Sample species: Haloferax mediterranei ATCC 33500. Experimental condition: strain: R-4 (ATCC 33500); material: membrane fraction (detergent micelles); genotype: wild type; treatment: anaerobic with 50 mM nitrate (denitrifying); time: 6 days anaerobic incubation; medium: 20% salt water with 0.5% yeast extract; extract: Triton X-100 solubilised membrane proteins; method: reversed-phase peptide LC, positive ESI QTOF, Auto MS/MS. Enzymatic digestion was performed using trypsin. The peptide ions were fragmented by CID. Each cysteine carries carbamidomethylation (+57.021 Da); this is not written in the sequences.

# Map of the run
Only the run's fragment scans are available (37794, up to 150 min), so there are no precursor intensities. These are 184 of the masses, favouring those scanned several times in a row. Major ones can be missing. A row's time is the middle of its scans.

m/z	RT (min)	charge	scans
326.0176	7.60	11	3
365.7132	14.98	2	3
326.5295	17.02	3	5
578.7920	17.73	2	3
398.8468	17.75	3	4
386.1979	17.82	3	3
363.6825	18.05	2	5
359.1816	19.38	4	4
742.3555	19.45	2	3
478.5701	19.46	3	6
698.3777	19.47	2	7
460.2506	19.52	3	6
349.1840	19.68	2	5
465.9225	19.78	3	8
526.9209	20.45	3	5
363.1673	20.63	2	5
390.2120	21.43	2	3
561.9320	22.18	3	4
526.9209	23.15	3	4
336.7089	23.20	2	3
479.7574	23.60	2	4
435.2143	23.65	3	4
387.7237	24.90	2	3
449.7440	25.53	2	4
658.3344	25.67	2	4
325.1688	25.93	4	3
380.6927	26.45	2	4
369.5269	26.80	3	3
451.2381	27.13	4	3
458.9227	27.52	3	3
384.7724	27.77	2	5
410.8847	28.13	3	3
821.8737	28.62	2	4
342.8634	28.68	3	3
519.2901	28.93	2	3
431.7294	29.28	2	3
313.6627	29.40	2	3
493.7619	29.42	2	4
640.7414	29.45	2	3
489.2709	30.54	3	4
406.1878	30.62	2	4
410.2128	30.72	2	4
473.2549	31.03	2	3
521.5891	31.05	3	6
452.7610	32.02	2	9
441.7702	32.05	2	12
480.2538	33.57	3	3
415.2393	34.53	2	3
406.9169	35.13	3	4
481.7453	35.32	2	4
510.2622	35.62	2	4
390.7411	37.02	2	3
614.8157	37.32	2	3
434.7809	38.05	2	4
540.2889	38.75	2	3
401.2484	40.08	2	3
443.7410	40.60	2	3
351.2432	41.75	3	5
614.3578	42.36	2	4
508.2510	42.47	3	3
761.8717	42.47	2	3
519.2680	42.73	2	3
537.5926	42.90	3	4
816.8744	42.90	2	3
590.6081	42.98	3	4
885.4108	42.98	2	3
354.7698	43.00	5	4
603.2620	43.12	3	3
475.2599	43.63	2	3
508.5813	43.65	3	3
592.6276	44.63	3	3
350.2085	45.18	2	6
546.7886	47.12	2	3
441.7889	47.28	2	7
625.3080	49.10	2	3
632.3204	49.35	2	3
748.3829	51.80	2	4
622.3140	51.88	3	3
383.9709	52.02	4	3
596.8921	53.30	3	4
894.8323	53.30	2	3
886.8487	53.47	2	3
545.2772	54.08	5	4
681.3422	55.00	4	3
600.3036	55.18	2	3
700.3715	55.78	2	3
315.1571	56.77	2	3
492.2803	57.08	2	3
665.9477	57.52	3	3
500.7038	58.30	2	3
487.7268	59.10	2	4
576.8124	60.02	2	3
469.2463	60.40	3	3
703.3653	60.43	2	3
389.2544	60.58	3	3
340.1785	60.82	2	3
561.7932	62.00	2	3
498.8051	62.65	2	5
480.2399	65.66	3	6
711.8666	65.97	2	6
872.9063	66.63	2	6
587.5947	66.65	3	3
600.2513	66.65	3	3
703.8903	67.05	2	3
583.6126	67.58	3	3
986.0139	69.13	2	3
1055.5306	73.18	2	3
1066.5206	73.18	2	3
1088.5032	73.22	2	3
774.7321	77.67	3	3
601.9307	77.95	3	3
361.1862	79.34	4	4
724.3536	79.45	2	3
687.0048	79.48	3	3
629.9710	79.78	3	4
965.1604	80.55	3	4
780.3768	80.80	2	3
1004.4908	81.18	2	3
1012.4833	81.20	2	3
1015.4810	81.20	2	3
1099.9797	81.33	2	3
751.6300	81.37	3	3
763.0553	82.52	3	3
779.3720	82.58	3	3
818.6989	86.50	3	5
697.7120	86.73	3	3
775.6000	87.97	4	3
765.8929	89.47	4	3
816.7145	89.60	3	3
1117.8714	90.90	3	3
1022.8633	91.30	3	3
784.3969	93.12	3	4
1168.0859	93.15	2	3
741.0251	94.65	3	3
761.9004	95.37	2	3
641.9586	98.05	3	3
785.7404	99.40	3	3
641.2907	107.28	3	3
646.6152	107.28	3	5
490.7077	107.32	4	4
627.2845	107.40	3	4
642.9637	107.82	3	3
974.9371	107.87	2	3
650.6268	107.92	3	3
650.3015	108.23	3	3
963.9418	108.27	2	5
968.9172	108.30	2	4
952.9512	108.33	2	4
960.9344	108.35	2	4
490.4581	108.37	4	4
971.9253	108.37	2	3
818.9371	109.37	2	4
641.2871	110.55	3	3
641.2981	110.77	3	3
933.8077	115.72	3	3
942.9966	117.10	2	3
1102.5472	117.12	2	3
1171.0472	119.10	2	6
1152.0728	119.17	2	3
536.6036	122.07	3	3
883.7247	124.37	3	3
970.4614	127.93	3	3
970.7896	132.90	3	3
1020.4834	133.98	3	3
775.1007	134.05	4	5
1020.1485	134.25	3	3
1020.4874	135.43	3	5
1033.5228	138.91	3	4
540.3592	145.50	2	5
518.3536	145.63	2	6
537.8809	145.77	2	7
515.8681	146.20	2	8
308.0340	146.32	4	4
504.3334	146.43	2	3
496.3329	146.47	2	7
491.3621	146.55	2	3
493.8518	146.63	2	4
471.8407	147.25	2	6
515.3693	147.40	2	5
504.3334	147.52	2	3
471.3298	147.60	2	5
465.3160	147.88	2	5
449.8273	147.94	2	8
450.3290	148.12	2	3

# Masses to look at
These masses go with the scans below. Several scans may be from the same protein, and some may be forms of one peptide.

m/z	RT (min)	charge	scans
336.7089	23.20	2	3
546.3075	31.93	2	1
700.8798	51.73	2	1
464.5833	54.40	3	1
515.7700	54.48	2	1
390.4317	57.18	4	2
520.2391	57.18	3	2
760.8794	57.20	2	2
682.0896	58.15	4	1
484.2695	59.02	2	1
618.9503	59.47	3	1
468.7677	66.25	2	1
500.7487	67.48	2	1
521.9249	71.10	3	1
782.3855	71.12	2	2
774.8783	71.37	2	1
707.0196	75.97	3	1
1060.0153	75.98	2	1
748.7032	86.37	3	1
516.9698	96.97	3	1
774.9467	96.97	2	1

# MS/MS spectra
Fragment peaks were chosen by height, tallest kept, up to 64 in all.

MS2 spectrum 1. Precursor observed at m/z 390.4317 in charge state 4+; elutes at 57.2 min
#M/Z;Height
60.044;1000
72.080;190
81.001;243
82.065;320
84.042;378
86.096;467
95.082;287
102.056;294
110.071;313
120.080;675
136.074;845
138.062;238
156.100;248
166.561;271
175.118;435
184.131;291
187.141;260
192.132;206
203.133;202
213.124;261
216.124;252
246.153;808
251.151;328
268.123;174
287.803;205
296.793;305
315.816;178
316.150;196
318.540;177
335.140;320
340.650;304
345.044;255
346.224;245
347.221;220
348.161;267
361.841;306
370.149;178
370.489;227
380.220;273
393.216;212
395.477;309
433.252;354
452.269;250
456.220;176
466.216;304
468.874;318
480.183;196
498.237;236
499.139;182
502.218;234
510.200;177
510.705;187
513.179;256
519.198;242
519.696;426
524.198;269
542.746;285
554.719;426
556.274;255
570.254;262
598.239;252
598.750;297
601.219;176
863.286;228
Peptide: HLLSAEAQDYFAR plus a calcium ion in place of two protons (+37.947 Da), site not determined, probability 0.90
Annotation:
* 60.044 = Imm-S
* 136.074 = Imm-Y
* 246.153 = y2
* 120.080 = Imm-F
* 86.096 = Imm-L/I
* 175.118 = y1
* 554.719 = y9²⁺
* 84.042 = Imm-Q-NH3
* 433.252 = b4-H2O
* 251.151 = b2
* 110.071 = Imm-H
* 556.274 = y4
* 598.239 = y10²⁺
* 346.224 = b3-H2O
* 519.198 = y8²⁺
* 502.218 = b9²⁺
* 393.216 = y3
* 510.705 = y8-H2O²⁺+i
* 510.200 = y8-H2O²⁺

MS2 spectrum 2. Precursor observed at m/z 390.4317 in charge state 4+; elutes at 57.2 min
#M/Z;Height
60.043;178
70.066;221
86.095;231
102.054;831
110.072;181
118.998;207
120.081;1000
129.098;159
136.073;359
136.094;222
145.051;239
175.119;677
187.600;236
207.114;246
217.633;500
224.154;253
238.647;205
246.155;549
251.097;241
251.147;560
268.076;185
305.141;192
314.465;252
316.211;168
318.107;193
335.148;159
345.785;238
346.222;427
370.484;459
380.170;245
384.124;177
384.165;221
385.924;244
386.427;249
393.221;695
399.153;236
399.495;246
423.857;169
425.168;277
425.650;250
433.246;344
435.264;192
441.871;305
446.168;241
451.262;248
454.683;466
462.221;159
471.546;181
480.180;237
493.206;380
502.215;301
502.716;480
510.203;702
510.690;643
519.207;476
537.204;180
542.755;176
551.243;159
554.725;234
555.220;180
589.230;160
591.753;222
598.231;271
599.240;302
The same precursor as scan 1 and at about the same time. A modification may sit on another residue here, which would move the fragments between the two sites. Recurring here: that scan's b2, b9²⁺, y1, y2, y3, y8²⁺, y9²⁺ and y10²⁺.
Peptide: HLLSAEAQDYFAR with a calcium ion in place of two protons (+37.947 Da) (unlocalised), probability 0.90
Annotation:
* 120.081 = Imm-F
* 102.054 = Imm-E
* 510.203 = y8-H2O²⁺
* 393.221 = y3
* 175.119 = y1
* 510.690 = y8-NH3²⁺
* 251.147 = b2
* 246.155 = y2
* 519.207 = y8²⁺
* 454.683 = y7²⁺
* 346.222 = b3-H2O
* 493.206 = b9-H2O²⁺
* 136.073 = Imm-Y
* 502.215 = b9²⁺
* 598.231 = y10²⁺
* 451.262 = b4
* 385.924 = precursor-H2O⁴⁺
* 446.168 = y7-NH3²⁺
* 554.725 = y9²⁺
* 86.095 = Imm-L/I
* 110.072 = Imm-H
* 60.043 = Imm-S
* 589.230 = y10-H2O²⁺

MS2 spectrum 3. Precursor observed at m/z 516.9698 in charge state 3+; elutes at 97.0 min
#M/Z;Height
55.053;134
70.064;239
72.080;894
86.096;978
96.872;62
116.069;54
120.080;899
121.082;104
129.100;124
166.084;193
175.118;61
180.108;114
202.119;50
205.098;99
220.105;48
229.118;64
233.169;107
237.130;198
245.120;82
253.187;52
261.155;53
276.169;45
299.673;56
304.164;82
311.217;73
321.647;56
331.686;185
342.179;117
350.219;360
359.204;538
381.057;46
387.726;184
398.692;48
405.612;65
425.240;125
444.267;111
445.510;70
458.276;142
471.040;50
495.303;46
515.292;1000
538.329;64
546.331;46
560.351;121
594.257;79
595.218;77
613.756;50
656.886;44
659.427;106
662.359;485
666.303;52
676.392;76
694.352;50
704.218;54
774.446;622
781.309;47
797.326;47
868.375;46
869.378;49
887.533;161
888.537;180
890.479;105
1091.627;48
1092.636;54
Peptide: VHIPLVDIFGVPSR, probability 0.99
Annotation:
* 515.292 = y5
* 86.096 = Imm-L/I
* 120.080 = Imm-F
* 72.080 = Imm-V
* 774.446 = b7
* 359.204 = y3
* 662.359 = y6
* 350.219 = b3
* 70.064 = Imm-P
* 237.130 = b2
* 331.686 = y6²⁺
* 387.726 = b7²⁺
* 888.537 = b8+i
* 887.533 = b8
* 458.276 = y4
* 425.240 = internal-PLVD
* 560.351 = b5
* 342.179 = y3-NH3
* 180.108 = y3²⁺
* 444.267 = b8²⁺
* 659.427 = b6
* 890.479 = y8
* 121.082 = Imm-F+i
* 205.098 = internal-FG
* 245.120 = y2-NH3
* 304.164 = internal-FGV
* 229.118 = internal-DI
* 175.118 = y1
* 1092.636 = b10+i
* 1091.627 = b10
* 656.886 = y12²⁺

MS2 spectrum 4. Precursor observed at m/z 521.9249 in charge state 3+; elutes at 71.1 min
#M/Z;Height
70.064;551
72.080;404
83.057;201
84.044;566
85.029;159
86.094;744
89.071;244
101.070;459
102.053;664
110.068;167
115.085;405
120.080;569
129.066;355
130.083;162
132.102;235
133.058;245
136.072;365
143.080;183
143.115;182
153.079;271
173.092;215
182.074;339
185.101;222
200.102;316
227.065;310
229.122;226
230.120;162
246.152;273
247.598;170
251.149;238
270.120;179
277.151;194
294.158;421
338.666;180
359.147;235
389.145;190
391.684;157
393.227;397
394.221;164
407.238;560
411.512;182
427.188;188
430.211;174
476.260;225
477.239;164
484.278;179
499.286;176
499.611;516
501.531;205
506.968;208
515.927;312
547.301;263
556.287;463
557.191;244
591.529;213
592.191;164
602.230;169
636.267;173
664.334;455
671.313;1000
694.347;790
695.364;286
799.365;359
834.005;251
Compared with scan 1, this peptide measures about 5.06 Da heavier. The peaks in common include that scan's y2, y3 and y4.
Peptide: [Carbamyl]-HLLSAEAQDYFAR, probability 0.75
Annotation:
* 671.313 = y5
* 694.347 = b6
* 86.094 = Imm-L/I
* 102.053 = Imm-E
* 120.080 = Imm-F
* 84.044 = Imm-E-H2O
* 407.238 = b3
* 556.287 = y4
* 101.070 = Imm-Q
* 294.158 = b2
* 393.227 = y3
* 799.365 = y6
* 515.927 = precursor-H2O³⁺
* 246.152 = y2
* 153.079 = a1
* 547.301 = b5-H2O
* 476.260 = b4-H2O
* 427.188 = y7-NH3²⁺
* 391.684 = y6-NH3²⁺

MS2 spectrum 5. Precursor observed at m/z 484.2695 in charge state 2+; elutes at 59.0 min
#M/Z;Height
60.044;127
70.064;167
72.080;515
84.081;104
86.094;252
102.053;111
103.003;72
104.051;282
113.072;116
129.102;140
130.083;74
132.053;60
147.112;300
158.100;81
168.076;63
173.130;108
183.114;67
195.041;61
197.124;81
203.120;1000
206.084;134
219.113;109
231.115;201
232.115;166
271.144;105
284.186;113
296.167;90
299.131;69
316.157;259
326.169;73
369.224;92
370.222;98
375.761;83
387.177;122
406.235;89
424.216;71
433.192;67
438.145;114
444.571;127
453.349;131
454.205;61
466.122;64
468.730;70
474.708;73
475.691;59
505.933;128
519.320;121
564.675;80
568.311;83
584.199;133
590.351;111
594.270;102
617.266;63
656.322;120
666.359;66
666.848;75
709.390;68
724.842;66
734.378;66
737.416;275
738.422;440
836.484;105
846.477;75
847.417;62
Peptide: MVFALTSAK, probability 0.99
Annotation:
* 203.120 = a2
* 72.080 = Imm-V
* 147.112 = y1
* 104.051 = Imm-M
* 737.416 = y7
* 86.094 = Imm-L/I
* 231.115 = b2
* 129.102 = y1-H2O
* 60.044 = Imm-S
* 519.320 = y5
* 590.351 = y6
* 836.484 = y8
* 84.081 = Imm-K-NH3
* 406.235 = y4

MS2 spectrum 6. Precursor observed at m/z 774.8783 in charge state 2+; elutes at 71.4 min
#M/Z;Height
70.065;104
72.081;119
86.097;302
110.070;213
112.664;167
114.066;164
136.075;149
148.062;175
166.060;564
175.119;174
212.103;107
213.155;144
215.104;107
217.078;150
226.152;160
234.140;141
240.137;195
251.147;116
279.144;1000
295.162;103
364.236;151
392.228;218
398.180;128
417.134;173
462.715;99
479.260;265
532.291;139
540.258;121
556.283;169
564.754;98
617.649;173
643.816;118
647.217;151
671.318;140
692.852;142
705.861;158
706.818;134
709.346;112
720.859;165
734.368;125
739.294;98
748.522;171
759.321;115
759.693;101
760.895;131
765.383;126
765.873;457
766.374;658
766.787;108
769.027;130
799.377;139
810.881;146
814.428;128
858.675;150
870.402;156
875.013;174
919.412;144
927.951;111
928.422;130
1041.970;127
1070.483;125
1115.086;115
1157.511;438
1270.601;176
Peptide: [Formyl]-HLLSAEAQDYFAR, probability 0.90
Annotation:
* 279.144 = b2
* 766.374 = precursor-NH3²⁺
* 166.060 = b1
* 765.873 = precursor-H2O²⁺
* 1157.511 = y10
* 86.097 = Imm-L/I
* 479.260 = b4
* 392.228 = b3
* 110.070 = Imm-H
* 1270.601 = y11
* 175.119 = y1
* 556.283 = y4
* 870.402 = y7
* 364.236 = a3
* 136.075 = Imm-Y
* 671.318 = y5
* 532.291 = b5-H2O
* 799.377 = y6
* 1070.483 = y9
* 251.147 = a2

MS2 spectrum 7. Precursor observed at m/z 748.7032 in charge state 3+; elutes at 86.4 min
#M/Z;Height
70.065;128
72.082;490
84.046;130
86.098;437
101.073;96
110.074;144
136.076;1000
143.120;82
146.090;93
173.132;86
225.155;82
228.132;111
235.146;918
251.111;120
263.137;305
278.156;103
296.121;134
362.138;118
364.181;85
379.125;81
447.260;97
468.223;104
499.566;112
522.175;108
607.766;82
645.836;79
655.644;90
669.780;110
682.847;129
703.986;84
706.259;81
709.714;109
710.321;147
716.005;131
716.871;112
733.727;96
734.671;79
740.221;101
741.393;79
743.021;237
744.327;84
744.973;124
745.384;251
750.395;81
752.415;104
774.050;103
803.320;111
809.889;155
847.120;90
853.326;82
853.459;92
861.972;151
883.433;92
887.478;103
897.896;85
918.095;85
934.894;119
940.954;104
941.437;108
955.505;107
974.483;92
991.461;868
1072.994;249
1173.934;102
Peptide: VYTDFETVSDLSHSEFLVR, probability 0.90
Annotation:
* 136.076 = Imm-Y
* 235.146 = a2
* 991.461 = y17²⁺
* 72.082 = Imm-V
* 86.098 = Imm-L/I
* 263.137 = b2
* 745.384 = y13²⁺
* 1072.994 = y18²⁺
* 743.021 = precursor-NH3³⁺
* 809.889 = y14²⁺
* 940.954 = y16²⁺
* 887.478 = y7
* 883.433 = y15²⁺
* 974.483 = y8
* 364.181 = b3
* 750.395 = y6

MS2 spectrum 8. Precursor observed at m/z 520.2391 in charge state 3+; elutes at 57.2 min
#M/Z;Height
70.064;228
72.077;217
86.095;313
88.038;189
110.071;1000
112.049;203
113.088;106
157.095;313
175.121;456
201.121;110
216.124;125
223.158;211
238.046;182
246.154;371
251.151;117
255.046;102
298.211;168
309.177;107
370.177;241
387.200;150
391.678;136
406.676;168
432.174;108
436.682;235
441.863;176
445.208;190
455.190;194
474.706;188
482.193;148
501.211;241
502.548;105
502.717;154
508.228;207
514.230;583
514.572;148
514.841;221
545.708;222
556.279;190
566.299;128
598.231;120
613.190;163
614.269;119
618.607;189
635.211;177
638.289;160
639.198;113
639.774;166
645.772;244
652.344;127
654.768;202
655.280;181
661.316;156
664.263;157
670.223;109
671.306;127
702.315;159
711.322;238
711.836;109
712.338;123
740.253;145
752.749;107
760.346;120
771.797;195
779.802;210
The same neutral mass as scan 1, at another charge and at about the same time. Recurring here: that scan's b2, y1, y2, y4 and y10²⁺.
Peptide: HLLSAEAQDYFAR with a calcium ion in place of two protons (+37.947 Da); the site is not settled, probability 0.90
Annotation:
* 110.071 = Imm-H
* 514.230 = precursor-H2O³⁺
* 175.121 = y1
* 246.154 = y2
* 86.095 = Imm-L/I
* 645.772 = y11-H2O²⁺
* 711.322 = y12²⁺
* 545.708 = y9-H2O²⁺
* 223.158 = a2
* 654.768 = y11²⁺
* 556.279 = y4
* 88.038 = Imm-D
* 702.315 = y12-H2O²⁺
* 391.678 = y6-NH3²⁺
* 671.306 = y5
* 598.231 = y10²⁺
* 251.151 = b2

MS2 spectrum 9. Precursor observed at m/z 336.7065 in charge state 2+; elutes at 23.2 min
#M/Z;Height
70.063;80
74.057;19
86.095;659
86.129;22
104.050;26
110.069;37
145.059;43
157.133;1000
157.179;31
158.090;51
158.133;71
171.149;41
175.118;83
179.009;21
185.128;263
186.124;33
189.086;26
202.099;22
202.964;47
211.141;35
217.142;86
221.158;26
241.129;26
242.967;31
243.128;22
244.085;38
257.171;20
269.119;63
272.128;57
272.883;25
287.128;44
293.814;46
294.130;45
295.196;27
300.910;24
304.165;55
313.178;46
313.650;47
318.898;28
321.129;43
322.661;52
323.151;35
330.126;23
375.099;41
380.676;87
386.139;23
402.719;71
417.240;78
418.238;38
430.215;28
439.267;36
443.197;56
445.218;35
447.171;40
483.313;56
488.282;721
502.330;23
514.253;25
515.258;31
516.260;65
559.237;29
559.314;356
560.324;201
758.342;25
Peptide: LALGGNK, probability 0.35
Annotation:
* 157.133 = a2
* 488.282 = y5
* 86.095 = Imm-L/I
* 559.314 = y6
* 185.128 = b2

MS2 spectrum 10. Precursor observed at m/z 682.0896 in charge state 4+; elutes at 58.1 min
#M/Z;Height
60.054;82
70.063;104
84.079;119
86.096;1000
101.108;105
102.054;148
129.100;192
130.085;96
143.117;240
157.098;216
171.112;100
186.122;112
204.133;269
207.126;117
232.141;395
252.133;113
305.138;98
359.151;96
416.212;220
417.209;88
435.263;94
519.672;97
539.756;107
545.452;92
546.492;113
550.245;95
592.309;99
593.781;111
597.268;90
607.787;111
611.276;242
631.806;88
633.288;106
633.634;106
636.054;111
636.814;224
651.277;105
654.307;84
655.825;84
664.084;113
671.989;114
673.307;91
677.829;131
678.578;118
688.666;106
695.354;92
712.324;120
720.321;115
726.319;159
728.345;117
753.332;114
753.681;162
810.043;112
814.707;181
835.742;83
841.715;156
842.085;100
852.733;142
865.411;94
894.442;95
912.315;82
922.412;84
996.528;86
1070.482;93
Peptide: no reliable match

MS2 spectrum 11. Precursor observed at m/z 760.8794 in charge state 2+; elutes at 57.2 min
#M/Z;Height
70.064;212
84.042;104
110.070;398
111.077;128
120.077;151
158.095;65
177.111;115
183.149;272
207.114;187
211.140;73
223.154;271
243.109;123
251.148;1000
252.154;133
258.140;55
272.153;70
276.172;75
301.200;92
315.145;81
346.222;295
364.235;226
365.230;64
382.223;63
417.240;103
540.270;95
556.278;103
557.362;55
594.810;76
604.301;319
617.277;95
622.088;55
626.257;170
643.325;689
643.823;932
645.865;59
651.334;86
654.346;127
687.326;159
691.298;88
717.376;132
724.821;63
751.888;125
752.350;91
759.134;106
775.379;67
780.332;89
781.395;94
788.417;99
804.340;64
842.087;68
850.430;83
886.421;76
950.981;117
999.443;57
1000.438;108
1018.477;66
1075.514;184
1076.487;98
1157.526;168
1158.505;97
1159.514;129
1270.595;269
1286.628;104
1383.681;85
Compared with scan 6, this peptide measures about 28.00 Da lighter. Recurring here: scan 6's y4, y10 and y11. Moved by the same mass: that scan's b2 to 251.148, b3 to 364.235.
Peptide: HLLSAEAQDYFAR, probability 0.99
Annotation:
* 251.148 = b2
* 110.070 = Imm-H
* 346.222 = b3-H2O
* 223.154 = a2
* 1270.595 = y11
* 364.235 = b3
* 1157.526 = y10
* 120.077 = Imm-F
* 556.278 = y4
* 752.350 = precursor-NH3²⁺
* 651.334 = b6
* 1383.681 = y12
* 850.430 = b8
* 158.095 = y1-NH3
* 999.443 = y8

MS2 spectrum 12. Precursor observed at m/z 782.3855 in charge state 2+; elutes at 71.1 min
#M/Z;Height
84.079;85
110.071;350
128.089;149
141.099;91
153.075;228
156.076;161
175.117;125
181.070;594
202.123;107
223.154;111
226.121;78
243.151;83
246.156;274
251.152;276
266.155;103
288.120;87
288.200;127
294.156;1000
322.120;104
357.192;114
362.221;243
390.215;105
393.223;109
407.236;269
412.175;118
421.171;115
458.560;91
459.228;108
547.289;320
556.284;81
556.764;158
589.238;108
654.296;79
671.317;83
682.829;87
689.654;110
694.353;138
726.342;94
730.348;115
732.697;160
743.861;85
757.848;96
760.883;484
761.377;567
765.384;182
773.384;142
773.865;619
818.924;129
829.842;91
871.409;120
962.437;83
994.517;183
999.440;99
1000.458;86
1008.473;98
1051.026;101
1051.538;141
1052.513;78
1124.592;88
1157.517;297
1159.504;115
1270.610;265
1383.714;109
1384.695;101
Against scan 11, this peptide measures about 43.01 Da heavier. The peaks in common include scan 11's y4, y8, y10 and y11. Shifted by that mass: that scan's b2 to 294.156, b6 to 694.353.
Peptide: [Carbamyl]-HLLSAEAQDYFAR, probability 0.85
Annotation:
* 294.156 = b2
* 773.865 = precursor-NH3²⁺
* 181.070 = b1
* 110.071 = Imm-H
* 547.289 = b5-H2O
* 1157.517 = y10
* 246.156 = y2
* 407.236 = b3
* 1270.610 = y11
* 153.075 = a1
* 765.384 = b7
* 773.384 = precursor-H2O²⁺
* 694.353 = b6
* 175.117 = y1
* 1383.714 = y12
* 393.223 = y3
* 999.440 = y8
* 1008.473 = b9
* 288.120 = internal-SAE
* 671.317 = y5
* 556.284 = y4
* 654.296 = y5-NH3

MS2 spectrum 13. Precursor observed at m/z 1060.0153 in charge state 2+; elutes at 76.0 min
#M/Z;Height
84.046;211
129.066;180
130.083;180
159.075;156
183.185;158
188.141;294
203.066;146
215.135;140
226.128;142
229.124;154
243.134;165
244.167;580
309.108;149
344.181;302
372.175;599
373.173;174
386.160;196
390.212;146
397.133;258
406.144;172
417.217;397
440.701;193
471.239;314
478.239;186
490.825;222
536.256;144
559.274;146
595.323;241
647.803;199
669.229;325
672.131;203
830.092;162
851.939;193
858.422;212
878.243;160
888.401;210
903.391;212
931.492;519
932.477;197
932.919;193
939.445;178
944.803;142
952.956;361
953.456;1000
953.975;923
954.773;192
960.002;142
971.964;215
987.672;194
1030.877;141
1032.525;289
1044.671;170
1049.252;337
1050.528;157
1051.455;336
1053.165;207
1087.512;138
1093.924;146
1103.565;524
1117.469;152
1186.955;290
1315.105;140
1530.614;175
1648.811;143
Peptide: LEEVSEESIATESLQGLER, probability 0.90
Annotation:
* 372.175 = b3
* 1103.565 = y10
* 931.492 = y8
* 471.239 = b4
* 344.181 = a3
* 1032.525 = y9
* 903.391 = b8
* 84.046 = Imm-E-H2O
* 243.134 = b2
* 1648.811 = y15
* 215.135 = a2
* 1087.512 = b10

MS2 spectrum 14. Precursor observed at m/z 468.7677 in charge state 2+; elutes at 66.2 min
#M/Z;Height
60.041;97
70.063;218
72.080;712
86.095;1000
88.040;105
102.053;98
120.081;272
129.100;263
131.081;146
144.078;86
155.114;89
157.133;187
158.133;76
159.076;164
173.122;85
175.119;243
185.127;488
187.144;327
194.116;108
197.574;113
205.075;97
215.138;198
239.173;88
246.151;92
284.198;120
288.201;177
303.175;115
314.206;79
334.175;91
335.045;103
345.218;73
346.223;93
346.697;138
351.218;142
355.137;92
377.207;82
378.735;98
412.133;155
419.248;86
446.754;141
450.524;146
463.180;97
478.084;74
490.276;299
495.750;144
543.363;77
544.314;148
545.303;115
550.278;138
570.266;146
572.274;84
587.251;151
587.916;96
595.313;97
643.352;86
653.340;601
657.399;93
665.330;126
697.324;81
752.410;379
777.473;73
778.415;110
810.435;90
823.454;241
Peptide: LAVYAMLR, probability 0.90
Annotation:
* 86.095 = Imm-L/I
* 72.080 = Imm-V
* 653.340 = y5
* 185.127 = b2
* 752.410 = y6
* 490.276 = y4
* 175.119 = y1
* 823.454 = y7
* 157.133 = a2
* 288.201 = y2
* 284.198 = b3
* 334.175 = internal-AVY
* 419.248 = y3

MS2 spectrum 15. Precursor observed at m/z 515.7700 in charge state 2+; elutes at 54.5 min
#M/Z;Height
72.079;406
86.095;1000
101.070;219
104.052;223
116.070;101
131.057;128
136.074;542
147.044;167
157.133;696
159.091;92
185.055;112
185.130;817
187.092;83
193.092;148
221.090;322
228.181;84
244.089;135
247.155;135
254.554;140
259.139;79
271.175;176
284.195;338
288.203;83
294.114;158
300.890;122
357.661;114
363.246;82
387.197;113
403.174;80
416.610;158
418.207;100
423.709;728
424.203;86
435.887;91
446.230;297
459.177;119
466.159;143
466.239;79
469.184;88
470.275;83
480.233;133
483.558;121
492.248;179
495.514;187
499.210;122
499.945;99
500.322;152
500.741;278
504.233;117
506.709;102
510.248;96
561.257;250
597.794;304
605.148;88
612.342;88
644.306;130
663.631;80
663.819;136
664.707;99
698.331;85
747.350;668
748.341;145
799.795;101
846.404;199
Peptide: ALVWDGVDR, probability 0.90
Annotation:
* 86.095 = Imm-L/I
* 185.130 = b2
* 423.709 = y7²⁺
* 157.133 = a2
* 747.350 = y6
* 72.079 = Imm-V
* 284.195 = b3
* 446.230 = y4
* 561.257 = y5
* 846.404 = y7
* 159.091 = Imm-W
* 470.275 = b4

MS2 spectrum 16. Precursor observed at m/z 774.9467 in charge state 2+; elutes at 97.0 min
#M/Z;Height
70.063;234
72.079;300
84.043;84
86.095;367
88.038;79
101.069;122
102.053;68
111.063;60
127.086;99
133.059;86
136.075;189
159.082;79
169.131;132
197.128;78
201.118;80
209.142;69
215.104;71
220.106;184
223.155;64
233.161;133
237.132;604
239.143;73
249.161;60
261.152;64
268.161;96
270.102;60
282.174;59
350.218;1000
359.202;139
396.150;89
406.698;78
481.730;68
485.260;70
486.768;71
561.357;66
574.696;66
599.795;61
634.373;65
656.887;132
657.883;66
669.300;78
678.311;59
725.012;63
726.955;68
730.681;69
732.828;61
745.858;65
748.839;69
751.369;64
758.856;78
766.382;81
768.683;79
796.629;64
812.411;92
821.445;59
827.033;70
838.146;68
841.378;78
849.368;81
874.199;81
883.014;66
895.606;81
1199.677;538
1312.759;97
The same neutral mass as scan 3, at another charge and at about the same time. The peaks in common include scan 3's b2, b3, y3 and y12²⁺.
Peptide: VHIPLVDIFGVPSR, probability 0.60
Annotation:
* 350.218 = b3
* 237.132 = b2
* 1199.677 = y11
* 86.095 = Imm-L/I
* 72.079 = Imm-V
* 70.063 = Imm-P
* 359.202 = y3
* 169.131 = internal-VP-CO
* 656.887 = y12²⁺
* 1312.759 = y12
* 88.038 = Imm-D
* 197.128 = internal-VP
* 215.104 = internal-VD
* 209.142 = a2

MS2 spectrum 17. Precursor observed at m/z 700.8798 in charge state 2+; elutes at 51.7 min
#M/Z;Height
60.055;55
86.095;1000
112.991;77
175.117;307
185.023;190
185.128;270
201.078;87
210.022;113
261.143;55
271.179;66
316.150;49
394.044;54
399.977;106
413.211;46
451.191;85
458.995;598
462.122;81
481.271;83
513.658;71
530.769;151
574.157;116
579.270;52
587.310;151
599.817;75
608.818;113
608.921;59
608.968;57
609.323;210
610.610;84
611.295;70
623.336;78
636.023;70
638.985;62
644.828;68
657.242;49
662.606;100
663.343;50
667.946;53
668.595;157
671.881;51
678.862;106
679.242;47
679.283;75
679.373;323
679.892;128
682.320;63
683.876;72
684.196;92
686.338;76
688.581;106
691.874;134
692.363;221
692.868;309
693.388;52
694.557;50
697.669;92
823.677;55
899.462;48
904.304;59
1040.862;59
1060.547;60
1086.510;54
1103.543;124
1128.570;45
Peptide: unassigned

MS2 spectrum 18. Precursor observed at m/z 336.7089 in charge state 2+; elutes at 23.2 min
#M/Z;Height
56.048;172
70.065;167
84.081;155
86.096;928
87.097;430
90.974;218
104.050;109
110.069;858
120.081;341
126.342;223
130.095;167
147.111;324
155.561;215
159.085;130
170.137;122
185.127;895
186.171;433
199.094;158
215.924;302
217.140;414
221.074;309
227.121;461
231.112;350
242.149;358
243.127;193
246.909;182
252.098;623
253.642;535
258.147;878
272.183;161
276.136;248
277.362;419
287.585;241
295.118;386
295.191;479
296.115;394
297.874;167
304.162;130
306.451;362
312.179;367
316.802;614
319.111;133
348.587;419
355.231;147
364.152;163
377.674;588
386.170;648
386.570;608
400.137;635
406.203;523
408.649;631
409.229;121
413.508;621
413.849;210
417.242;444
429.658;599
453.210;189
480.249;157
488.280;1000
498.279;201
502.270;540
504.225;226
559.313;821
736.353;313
Peptide: LALGGNK, probability 0.95
Annotation:
* 488.280 = y5
* 86.096 = Imm-L/I
* 185.127 = b2
* 559.313 = y6
* 147.111 = y1
* 84.081 = Imm-K-NH3
* 355.231 = b4

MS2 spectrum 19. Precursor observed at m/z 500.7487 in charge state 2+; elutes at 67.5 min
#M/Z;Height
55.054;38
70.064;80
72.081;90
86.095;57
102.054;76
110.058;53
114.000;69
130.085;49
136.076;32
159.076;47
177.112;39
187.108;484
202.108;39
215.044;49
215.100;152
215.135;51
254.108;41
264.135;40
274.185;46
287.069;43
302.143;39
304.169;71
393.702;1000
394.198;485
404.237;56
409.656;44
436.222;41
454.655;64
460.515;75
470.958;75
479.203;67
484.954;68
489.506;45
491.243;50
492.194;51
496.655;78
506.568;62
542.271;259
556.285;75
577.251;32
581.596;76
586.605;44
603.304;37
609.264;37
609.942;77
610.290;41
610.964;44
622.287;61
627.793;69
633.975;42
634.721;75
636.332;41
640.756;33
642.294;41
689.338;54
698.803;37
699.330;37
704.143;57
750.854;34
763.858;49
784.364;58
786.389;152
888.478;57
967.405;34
Peptide: DVPFGFYR, probability 0.40
Annotation:
* 393.702 = y6²⁺
* 187.108 = a2
* 542.271 = y4
* 215.100 = b2
* 786.389 = y6
* 72.081 = Imm-V
* 70.064 = Imm-P
* 689.338 = y5
* 136.076 = Imm-Y

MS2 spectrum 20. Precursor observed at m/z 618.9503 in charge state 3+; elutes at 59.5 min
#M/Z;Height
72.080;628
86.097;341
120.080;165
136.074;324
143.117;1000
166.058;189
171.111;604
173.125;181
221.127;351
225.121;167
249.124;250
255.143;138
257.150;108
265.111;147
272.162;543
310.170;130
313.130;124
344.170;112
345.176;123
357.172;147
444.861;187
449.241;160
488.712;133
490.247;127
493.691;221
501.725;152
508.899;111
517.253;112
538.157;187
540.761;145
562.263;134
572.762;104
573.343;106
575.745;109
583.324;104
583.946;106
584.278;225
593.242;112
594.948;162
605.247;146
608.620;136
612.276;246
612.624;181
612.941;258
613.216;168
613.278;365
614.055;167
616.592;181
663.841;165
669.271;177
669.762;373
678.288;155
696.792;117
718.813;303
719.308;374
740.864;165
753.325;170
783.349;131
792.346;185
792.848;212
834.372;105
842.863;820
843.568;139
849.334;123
Peptide: AVTFVTYSHEDDEWR, probability 0.90
Annotation:
* 143.117 = a2
* 842.863 = y13²⁺
* 72.080 = Imm-V
* 171.111 = b2
* 272.162 = b3
* 719.308 = y11²⁺+i
* 613.278 = precursor-NH3³⁺
* 221.127 = internal-TF-CO
* 136.074 = Imm-Y
* 718.813 = y11²⁺
* 612.941 = precursor-H2O³⁺
* 249.124 = internal-TF
* 792.848 = y12²⁺+i
* 792.346 = y12²⁺
* 669.271 = y10²⁺
* 120.080 = Imm-F
* 449.241 = internal-TFVT
* 783.349 = y12-H2O²⁺
* 490.247 = y3
* 849.334 = y6
* 344.170 = y2-NH3

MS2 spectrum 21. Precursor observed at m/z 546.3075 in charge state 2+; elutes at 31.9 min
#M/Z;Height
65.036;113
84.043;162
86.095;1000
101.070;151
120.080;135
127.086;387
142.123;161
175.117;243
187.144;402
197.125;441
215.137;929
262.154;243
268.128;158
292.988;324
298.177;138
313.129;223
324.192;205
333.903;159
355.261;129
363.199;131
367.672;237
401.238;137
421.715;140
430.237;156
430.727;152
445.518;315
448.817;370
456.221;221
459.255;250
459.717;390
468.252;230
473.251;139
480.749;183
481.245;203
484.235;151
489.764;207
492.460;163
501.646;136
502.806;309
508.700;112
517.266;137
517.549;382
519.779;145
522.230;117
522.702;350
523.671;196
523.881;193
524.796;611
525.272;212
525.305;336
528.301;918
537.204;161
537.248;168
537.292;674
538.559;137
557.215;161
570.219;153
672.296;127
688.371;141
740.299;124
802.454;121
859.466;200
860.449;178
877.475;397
Peptide: LTTEK[Carbamyl]LTSR, probability 0.85
Annotation:
* 86.095 = Imm-L/I
* 215.137 = b2
* 537.292 = precursor-H2O²⁺
* 197.125 = b2-H2O
* 187.144 = a2
* 877.475 = y7
* 459.255 = b8²⁺
* 175.117 = y1
* 262.154 = y2
* 489.764 = y8²⁺
* 324.192 = y5²⁺
* 481.245 = y8-NH3²⁺
* 859.466 = y7-H2O
* 860.449 = y7-NH3
* 430.237 = y7-H2O²⁺
* 430.727 = y7-NH3²⁺
* 298.177 = b3-H2O
* 363.199 = y3

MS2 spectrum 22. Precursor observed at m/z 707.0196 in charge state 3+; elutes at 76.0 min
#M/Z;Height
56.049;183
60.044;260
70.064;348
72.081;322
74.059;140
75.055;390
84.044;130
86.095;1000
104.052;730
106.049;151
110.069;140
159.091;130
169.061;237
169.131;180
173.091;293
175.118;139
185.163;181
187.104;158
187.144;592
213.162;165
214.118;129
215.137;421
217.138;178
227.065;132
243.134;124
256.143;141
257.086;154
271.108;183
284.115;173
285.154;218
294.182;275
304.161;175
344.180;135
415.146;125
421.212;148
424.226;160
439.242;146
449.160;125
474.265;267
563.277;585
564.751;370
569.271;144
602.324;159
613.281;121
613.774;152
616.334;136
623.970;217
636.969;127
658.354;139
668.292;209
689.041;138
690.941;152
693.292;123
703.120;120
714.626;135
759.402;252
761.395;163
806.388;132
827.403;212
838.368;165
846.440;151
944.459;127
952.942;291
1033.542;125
Peptide: LEEVSEESIATESLQGLER, probability 0.90
Annotation:
* 86.095 = Imm-L/I
* 215.137 = a2
* 72.081 = Imm-V
* 474.265 = y4
* 60.044 = Imm-S
* 304.161 = y2
* 602.324 = y5
* 74.059 = Imm-T
* 175.118 = y1
* 344.180 = a3
* 84.044 = Imm-E-H2O
* 243.134 = b2

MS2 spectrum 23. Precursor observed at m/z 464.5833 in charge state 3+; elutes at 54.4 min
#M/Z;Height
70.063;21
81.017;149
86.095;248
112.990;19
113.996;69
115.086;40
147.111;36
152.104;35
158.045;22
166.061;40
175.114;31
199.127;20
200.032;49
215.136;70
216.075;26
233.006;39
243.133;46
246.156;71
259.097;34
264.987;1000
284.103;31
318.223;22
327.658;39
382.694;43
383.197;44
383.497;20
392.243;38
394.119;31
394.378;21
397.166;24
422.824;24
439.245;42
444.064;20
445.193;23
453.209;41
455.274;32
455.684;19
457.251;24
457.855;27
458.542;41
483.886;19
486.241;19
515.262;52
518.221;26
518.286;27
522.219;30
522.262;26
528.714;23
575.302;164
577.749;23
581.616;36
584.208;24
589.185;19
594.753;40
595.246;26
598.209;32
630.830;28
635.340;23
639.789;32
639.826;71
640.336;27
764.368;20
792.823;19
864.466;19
Peptide: LEDGIVHLPGDAR, probability 0.99
Annotation:
* 86.095 = Imm-L/I
* 575.302 = y11²⁺
* 246.156 = y2
* 639.826 = y12²⁺
* 215.136 = a2
* 515.262 = y5
* 243.133 = b2
* 383.197 = y7²⁺
* 382.694 = b7²⁺
* 439.245 = b8²⁺
* 630.830 = y12-H2O²⁺
* 397.166 = b4-H2O
* 70.063 = Imm-P
* 864.466 = y8

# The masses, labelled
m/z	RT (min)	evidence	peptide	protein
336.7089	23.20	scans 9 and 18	LALGGNK	Flavin-nucleotide-binding protein (I3R7K7)
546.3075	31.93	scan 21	LTTEK[Carbamyl]LTSR	Flavin-nucleotide-binding protein (I3R7K7)
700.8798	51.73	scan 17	not assigned	-
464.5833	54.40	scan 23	LEDGIVHLPGDAR	endA
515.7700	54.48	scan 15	ALVWDGVDR	endA
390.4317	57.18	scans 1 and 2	HLLSAEAQDYFAR, carrying a calcium ion in place of two protons (+37.947 Da) at an undetermined site	sfuA
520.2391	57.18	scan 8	HLLSAEAQDYFAR and a calcium ion in place of two protons (+37.947 Da), position not fixed by the fragments	sfuA
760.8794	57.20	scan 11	HLLSAEAQDYFAR	sfuA
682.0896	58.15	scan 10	not assigned	-
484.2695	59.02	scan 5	MVFALTSAK	endA
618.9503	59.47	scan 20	AVTFVTYSHEDDEWR	Flavin-nucleotide-binding protein (I3R7K7)
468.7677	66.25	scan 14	LAVYAMLR	endA
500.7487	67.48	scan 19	DVPFGFYR (only a guess)	Flavin-nucleotide-binding protein (I3R7K7), if the peptide is right
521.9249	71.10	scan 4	[Carbamyl]-HLLSAEAQDYFAR (uncertain)	sfuA, if the peptide is right
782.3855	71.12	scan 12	[Carbamyl]-HLLSAEAQDYFAR	sfuA
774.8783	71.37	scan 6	[Formyl]-HLLSAEAQDYFAR	sfuA
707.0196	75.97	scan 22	LEEVSEESIATESLQGLER	Flavin-nucleotide-binding protein (I3R7K7)
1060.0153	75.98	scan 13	LEEVSEESIATESLQGLER	Flavin-nucleotide-binding protein (I3R7K7)
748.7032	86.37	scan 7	VYTDFETVSDLSHSEFLVR	endA
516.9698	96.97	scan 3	VHIPLVDIFGVPSR	Flavin-nucleotide-binding protein (I3R7K7)
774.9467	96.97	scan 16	VHIPLVDIFGVPSR (uncertain)	Flavin-nucleotide-binding protein (I3R7K7), if the peptide is right

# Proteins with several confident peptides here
- Scans 3, 13, 18, 20, 21 and 22: 5 peptides of Flavin-nucleotide-binding protein (HFX_2536, I3R7K7). These scans cover residues 56-62, 69-83, 91-123 and 132-140 of its 147 residues. Scans 9, 16 and 19 may belong here too.
- Scans 5, 7, 14, 15 and 23: 5 peptides of tRNA-splicing endonuclease (endA, I3R8Q0). These scans cover residues 5-17, 180-188, 248-255, 273-291 and 318-326 of its 339 residues.